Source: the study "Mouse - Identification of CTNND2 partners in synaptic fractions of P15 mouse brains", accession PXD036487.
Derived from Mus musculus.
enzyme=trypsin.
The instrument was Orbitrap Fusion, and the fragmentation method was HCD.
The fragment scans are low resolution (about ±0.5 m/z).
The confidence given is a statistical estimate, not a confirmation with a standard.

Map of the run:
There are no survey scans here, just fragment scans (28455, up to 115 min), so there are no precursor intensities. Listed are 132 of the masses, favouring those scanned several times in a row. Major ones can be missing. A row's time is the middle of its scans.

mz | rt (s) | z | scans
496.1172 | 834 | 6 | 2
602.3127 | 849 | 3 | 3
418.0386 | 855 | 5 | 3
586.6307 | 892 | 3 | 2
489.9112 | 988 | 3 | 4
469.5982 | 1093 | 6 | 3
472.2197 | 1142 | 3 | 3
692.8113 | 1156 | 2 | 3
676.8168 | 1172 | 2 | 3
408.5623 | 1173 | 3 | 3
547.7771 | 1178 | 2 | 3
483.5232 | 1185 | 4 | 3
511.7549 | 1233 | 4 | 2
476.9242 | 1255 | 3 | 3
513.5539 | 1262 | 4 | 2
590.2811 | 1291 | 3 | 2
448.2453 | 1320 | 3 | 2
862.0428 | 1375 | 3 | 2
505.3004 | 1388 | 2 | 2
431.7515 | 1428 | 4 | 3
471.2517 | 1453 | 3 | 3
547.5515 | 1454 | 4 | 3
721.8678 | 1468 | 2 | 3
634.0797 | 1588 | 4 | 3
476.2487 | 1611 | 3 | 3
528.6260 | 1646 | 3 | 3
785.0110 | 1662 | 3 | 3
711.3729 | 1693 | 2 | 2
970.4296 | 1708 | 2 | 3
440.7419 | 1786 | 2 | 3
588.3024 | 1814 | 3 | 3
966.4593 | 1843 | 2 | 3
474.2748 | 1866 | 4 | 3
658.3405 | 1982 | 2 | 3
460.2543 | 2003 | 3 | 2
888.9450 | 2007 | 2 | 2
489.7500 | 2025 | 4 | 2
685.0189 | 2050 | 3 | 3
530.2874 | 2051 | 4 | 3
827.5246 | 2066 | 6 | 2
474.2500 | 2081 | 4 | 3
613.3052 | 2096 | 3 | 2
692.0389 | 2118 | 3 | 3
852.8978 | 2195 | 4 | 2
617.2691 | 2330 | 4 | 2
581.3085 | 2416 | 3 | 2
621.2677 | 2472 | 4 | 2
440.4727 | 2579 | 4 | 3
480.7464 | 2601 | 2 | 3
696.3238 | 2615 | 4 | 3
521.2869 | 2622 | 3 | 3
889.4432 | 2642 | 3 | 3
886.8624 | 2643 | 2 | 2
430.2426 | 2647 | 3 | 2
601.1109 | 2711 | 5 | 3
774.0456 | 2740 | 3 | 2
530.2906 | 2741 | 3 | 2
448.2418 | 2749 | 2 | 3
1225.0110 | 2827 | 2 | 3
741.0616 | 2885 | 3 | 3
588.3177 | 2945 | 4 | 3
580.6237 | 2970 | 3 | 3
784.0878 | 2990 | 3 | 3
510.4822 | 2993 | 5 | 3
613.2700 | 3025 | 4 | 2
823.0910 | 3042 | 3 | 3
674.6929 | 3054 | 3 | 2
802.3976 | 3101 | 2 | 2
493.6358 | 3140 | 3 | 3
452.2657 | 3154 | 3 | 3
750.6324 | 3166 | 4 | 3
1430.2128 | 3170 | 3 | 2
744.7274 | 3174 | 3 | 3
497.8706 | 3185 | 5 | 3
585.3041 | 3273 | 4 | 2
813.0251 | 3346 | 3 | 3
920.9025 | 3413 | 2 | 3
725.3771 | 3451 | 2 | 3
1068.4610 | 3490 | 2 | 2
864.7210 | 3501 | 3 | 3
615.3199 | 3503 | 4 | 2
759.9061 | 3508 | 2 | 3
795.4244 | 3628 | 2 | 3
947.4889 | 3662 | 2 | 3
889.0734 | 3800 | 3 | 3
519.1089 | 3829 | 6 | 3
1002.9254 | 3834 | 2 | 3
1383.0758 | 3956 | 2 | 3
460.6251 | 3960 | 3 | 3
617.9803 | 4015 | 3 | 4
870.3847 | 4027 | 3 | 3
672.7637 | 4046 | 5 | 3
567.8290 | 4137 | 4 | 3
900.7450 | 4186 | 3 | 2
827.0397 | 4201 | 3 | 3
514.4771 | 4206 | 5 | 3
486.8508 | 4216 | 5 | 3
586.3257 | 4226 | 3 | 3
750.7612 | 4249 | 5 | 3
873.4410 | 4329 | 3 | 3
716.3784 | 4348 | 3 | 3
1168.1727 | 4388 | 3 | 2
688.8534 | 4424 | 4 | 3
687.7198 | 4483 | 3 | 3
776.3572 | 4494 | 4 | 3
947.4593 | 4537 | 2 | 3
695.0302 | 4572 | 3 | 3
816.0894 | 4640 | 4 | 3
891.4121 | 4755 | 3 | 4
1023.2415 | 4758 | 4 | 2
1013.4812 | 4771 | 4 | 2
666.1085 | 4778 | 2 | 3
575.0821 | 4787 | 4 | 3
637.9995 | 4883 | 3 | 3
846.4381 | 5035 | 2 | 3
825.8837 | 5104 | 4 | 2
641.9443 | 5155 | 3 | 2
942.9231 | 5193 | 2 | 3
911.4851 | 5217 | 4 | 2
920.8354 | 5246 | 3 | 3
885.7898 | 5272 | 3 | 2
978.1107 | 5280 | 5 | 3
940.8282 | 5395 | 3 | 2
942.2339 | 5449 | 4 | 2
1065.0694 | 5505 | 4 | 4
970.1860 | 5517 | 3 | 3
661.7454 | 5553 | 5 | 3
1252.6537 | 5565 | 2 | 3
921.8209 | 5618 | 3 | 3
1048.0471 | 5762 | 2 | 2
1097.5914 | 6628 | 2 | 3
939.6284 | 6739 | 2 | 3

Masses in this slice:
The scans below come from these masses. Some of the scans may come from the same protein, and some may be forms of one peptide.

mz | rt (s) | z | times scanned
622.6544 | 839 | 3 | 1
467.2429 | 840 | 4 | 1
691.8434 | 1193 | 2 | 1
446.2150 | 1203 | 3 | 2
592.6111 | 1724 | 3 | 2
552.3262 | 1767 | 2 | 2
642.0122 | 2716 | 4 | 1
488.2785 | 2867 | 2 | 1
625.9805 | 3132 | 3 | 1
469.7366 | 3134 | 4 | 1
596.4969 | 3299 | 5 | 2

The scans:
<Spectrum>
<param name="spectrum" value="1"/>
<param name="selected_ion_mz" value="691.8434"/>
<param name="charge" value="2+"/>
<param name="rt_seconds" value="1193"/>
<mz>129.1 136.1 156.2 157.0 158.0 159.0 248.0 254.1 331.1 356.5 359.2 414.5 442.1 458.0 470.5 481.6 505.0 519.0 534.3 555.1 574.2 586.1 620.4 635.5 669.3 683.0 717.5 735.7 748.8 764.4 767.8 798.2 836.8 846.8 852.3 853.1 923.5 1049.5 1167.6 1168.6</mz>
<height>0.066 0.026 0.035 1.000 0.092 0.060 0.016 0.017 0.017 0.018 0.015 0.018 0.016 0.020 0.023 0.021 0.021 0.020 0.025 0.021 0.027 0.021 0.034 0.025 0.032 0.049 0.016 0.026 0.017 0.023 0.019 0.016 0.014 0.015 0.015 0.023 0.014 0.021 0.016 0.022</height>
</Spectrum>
Candidate: no peptide assigned

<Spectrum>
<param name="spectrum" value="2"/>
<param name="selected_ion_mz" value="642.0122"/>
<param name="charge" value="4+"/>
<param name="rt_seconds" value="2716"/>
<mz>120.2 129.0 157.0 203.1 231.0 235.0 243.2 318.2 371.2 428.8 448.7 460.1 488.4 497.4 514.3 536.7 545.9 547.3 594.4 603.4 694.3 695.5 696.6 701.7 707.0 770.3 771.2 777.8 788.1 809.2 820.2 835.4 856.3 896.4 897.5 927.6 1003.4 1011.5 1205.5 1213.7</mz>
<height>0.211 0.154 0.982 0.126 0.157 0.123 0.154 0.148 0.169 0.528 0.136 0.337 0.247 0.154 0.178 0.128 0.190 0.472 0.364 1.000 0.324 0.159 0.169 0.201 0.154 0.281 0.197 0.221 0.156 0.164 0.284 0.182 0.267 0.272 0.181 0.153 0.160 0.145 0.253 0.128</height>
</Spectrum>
Candidate: RHASSSDDFSDFSDDSDFSPSEK (confidence 99%)
Source protein: Zinc finger CCCH domain-containing protein 4 (Zc3h4, Q6ZPZ3)
Assigned peaks:
603.4 → b11(2+)
428.8 → b8(2+)
547.3 → y5
594.4 → b11-18(2+)
460.1 → y4
694.3 → y6
896.4 → y8
856.3 → b8
1205.5 → b11
777.8 → b14(2+)
120.2 → F immonium
545.9 → b10(2+)
835.4 → b15(2+)
897.5 → y8 13C
371.2 → b7(2+)
809.2 → y7
1003.4 → b9
695.5 → y6 13C
129.0 → a1 or y1-18
927.6 → b17-18(2+)
1011.5 → y9
448.7 → y8(2+)

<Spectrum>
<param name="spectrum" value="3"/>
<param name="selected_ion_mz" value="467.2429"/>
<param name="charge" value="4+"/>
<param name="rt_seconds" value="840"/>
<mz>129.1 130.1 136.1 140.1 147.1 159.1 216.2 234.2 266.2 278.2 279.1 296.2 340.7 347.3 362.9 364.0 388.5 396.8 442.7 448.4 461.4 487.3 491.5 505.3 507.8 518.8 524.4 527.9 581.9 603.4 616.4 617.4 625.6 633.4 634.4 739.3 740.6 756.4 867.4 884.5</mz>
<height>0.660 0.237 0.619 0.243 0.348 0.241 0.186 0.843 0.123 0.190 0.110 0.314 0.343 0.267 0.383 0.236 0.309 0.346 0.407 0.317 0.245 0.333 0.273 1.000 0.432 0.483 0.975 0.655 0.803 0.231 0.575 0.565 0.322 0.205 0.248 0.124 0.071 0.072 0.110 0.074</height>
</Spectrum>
Candidate: SAHKGFKGAYDAQGTLSK (confidence 99%)
Source protein: Isoform 4 of Myelin basic protein (Mbp, P04370-4) (or a close relative)
Assigned peaks:
505.3 → y5
524.4 → b10(2+)
234.2 → y2
581.9 → b11(2+)
129.1 → y1-18
136.1 → Y immonium
442.7 → b9(2+)
147.1 → y1
448.4 → y4
296.2 → b3
388.5 → b11(3+)
347.3 → y3
159.1 → b2
633.4 → y6
278.2 → b3-18
216.2 → y2-18
867.4 → b9-17
884.5 → b9
756.4 → b7

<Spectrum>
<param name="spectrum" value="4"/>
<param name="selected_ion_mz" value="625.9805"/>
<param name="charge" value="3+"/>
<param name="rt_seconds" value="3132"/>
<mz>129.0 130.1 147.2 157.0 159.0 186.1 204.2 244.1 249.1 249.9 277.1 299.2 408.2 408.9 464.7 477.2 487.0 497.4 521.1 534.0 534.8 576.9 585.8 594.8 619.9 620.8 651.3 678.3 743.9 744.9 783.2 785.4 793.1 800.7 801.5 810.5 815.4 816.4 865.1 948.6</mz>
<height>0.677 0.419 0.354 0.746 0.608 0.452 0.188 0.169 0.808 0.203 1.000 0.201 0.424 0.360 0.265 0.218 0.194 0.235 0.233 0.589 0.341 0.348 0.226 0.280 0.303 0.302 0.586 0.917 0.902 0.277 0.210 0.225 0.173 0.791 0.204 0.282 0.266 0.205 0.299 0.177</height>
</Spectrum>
Candidate: FELGKLMELHGEGGSSGK (confidence 99%)
Source protein: Small ribosomal subunit protein eS1 (Rps3a, P97351)
Assigned peaks:
277.1 → b2
678.3 → y8
743.9 → y15(2+)
249.1 → a2
800.7 → y16(2+)
129.0 → y1-18
534.0 → y16(3+)
651.3 → y13(2+)
186.1 → y2-18
408.2 → y9(2+)
147.2 → y1
865.1 → y17(2+)
594.8 → y12(2+)
815.4 → y9
464.7 → y10(2+)
585.8 → y12-18(2+)
204.2 → y2
948.6 → b8

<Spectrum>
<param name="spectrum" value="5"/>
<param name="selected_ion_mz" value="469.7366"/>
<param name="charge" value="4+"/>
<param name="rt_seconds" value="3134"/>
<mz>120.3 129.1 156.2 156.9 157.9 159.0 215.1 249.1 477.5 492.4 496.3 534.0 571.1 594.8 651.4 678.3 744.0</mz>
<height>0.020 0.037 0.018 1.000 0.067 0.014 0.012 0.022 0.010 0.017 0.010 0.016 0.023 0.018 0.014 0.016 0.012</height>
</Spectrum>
Candidate: FELGKLMELHGEGGSSGK (confidence 90%)
Source protein: Small ribosomal subunit protein eS1 (Rps3a, P97351)
Assigned peaks:
129.1 → y1-18
571.1 → y17-18(3+)
249.1 → a2

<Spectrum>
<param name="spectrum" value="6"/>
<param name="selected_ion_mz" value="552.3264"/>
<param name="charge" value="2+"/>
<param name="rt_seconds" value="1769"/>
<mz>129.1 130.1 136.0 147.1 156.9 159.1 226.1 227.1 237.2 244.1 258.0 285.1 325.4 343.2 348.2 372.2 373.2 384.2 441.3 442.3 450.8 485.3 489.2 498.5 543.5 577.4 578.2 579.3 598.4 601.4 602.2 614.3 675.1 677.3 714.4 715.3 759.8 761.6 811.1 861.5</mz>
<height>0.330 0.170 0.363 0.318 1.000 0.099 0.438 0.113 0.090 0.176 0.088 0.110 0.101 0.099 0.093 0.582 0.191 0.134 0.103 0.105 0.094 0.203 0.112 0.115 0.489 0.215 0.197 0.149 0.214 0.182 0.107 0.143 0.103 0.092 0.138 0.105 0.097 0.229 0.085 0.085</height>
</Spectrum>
Candidate: QDVYLLPKK (confidence 99%)
Source protein: S-adenosylhomocysteine hydrolase-like protein 1 (Ahcyl1, Q80SW1) (or a close relative)
Assigned peaks:
372.2 → y3
543.5 → p-18(2+)
226.1 → b2-18
136.0 → Y immonium
129.1 → y1-18
147.1 → y1
761.6 → y6
598.4 → y5
485.3 → y4
373.2 → y3 13C
244.1 → b2
714.4 → b6-18
489.2 → b4-17
343.2 → b3

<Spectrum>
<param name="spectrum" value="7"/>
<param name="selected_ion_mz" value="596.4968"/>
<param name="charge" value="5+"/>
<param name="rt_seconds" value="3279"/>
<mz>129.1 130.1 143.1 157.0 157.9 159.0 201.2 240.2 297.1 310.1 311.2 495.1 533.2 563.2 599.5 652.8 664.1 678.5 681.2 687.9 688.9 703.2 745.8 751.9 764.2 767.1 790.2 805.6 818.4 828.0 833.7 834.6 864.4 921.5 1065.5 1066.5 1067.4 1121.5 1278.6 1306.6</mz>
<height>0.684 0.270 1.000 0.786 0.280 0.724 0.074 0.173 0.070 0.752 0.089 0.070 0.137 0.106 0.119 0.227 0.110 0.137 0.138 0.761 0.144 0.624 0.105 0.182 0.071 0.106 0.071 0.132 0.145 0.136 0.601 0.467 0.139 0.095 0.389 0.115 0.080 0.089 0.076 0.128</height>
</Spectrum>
Candidate: GLSLSRFSWGAEGQKPGFGYGGRASDYK (confidence 60%)
Source protein: Isoform 4 of Myelin basic protein (Mbp, P04370-4) (or a close relative), if the peptide is right
Assigned peaks:
143.1 → a2
687.9 → y13(2+)
310.1 → y2
159.0 → W immonium
129.1 → y1-18
751.9 → y14(2+)
240.2 → b3-18
864.4 → y24-18(3+) or y24-17(3+)
563.2 → y16(3+)
495.1 → y4-17

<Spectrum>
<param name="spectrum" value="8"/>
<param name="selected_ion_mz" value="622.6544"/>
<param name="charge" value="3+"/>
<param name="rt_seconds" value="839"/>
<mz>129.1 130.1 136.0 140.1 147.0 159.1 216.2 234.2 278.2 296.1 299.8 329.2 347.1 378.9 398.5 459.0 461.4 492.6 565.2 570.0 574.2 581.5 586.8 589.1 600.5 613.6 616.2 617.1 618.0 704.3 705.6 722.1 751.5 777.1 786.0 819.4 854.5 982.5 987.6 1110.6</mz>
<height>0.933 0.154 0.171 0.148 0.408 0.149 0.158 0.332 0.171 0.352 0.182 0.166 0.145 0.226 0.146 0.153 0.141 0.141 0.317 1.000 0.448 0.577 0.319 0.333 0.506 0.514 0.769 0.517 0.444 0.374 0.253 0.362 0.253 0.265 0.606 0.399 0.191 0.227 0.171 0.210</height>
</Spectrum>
The same neutral mass as scan 3, at another charge and at about the same time. The peaks in common include scan 3's b2, b3, y1, y2 and y3.
Candidate: SAHKGFKGAYDAQGTLSK (confidence 99%)
Source protein: Isoform 4 of Myelin basic protein (Mbp, P04370-4) (or a close relative)
Assigned peaks:
570.0 → y16(3+)
129.1 → y1-18
786.0 → y15(2+)
574.2 → b17(3+)
147.0 → y1
819.4 → y8
704.3 → y7
722.1 → y14(2+)
296.1 → b3
234.2 → y2
777.1 → y15-18(2+)
751.5 → b15-18(2+)
982.5 → y9
378.9 → b7(2+)
1110.6 → y11
854.5 → y16(2+)
136.0 → Y immonium
329.2 → y3-18
159.1 → b2
347.1 → y3

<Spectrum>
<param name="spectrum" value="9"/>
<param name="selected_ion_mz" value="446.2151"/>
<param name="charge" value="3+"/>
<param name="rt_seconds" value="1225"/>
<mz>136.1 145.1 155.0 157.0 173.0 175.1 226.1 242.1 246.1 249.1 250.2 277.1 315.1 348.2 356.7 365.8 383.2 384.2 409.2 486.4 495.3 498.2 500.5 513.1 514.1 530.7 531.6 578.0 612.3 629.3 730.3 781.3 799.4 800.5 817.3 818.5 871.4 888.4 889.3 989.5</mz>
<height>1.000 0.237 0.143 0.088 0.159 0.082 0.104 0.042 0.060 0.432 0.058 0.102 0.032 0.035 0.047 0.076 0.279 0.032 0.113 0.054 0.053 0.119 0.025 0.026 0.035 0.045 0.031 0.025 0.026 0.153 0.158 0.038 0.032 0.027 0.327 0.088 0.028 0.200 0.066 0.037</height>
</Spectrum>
Candidate: YLATASTMDHAR (confidence 99%)
Source protein: Isoform 4 of Myelin basic protein (Mbp, P04370-4) (or a close relative)
Assigned peaks:
136.1 → Y immonium
249.1 → a2
817.3 → y7
383.2 → y3
888.4 → y8
730.3 → y6
629.3 → y5
498.2 → y4
409.2 → y7(2+)
277.1 → b2
818.5 → y7 13C
175.1 → y1
365.8 → y6(2+)
889.3 → y8 13C
246.1 → y2
495.3 → y9(2+)
356.7 → y6-18(2+)
530.7 → y10(2+)
989.5 → y9
348.2 → b3
315.1 → y5(2+)
384.2 → y3 13C
799.4 → y7-18
871.4 → y8-17

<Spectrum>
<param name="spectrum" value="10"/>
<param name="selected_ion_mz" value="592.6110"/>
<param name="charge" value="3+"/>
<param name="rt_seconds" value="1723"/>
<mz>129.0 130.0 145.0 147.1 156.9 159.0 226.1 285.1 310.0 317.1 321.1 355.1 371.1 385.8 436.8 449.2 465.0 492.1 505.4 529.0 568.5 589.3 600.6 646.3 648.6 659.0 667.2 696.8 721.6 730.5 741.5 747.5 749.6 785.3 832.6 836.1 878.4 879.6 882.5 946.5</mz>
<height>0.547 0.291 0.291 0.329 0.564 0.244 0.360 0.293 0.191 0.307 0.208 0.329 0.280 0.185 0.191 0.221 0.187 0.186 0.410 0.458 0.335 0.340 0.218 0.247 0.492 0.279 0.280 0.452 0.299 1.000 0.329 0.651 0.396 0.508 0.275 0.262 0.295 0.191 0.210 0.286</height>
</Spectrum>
Candidate: SGGDPKENIENWQSSK (confidence 99%)
Source protein: Pre-mRNA cleavage complex 2 protein Pcf11 (Pcf11, G3X9Z4)
Assigned peaks:
730.5 → y12(2+)
785.3 → b8
505.4 → b10-18(2+)
147.1 → y1
317.1 → b4
721.6 → y12-18(2+)
878.4 → y7
145.0 → b2
836.1 → y15-18(2+)
159.0 → W immonium
449.2 → y4
321.1 → y3

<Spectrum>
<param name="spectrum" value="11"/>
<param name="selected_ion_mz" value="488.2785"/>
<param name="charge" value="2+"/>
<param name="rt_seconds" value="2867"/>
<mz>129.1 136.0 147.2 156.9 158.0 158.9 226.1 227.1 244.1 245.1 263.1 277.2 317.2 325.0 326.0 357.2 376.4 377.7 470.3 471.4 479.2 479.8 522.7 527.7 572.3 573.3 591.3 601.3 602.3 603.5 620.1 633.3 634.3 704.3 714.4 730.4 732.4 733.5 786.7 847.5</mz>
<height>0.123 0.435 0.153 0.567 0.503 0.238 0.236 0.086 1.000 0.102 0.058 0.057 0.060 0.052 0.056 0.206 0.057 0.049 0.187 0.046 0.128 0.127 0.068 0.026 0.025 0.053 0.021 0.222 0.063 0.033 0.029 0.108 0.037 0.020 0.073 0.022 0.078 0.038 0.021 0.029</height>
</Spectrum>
Relative to scan 6, this peptide measures about 128.10 Da lighter. Shared peaks include that scan's y1. Shifted by that mass: scan 6's y4 to 357.2 (y3 here), y5 to 470.3 (y4 here), y6 to 633.3 (y5 here).
Candidate: QDVYLLPK (confidence 99%)
Source protein: S-adenosylhomocysteine hydrolase-like protein 1 (Ahcyl1, Q80SW1) (or a close relative)
Assigned peaks:
244.1 → b2 or y2
136.0 → Y immonium
226.1 → b2-18
601.3 → b5-18
357.2 → y3
470.3 → y4
147.2 → y1
479.2 → p-18(2+)
129.1 → y1-18
633.3 → y5
317.2 → y5(2+)
326.0 → b3-17
325.0 → b3-18
471.4 → y4 13C
634.3 → y5 13C
847.5 → y7
591.3 → a5
704.3 → a6

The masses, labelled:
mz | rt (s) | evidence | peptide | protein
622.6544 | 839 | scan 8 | SAHKGFKGAYDAQGTLSK | Mbp (or a close relative)
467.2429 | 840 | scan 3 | SAHKGFKGAYDAQGTLSK | Mbp (or a close relative)
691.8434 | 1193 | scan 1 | unknown | -
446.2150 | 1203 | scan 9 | YLATASTMDHAR | Mbp (or a close relative)
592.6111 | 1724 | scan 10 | SGGDPKENIENWQSSK | Pcf11
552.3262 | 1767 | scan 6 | QDVYLLPKK | Ahcyl1 (or a close relative)
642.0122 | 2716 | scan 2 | RHASSSDDFSDFSDDSDFSPSEK | Zc3h4
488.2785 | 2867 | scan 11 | QDVYLLPK | Ahcyl1 (or a close relative)
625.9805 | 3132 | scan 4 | FELGKLMELHGEGGSSGK | Rps3a
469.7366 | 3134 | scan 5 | FELGKLMELHGEGGSSGK | Rps3a
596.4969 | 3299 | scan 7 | GLSLSRFSWGAEGQKPGFGYGGRASDYK (uncertain) | Mbp (or a close relative), if the peptide is right

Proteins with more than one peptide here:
- Scans 3, 8 and 9: 2 peptides of Isoform 4 of Myelin basic protein (Mbp, P04370-4). These scans cover residues 13-24 and 160-177 of its 195 residues. Each could also come from a close relative. Scan 7 may belong here too.
- Scans 6 and 11: 2 peptides of S-adenosylhomocysteine hydrolase-like protein 1 (Ahcyl1, Q80SW1). These scans cover residues 479-487 of its 530 residues. Each could also come from a close relative.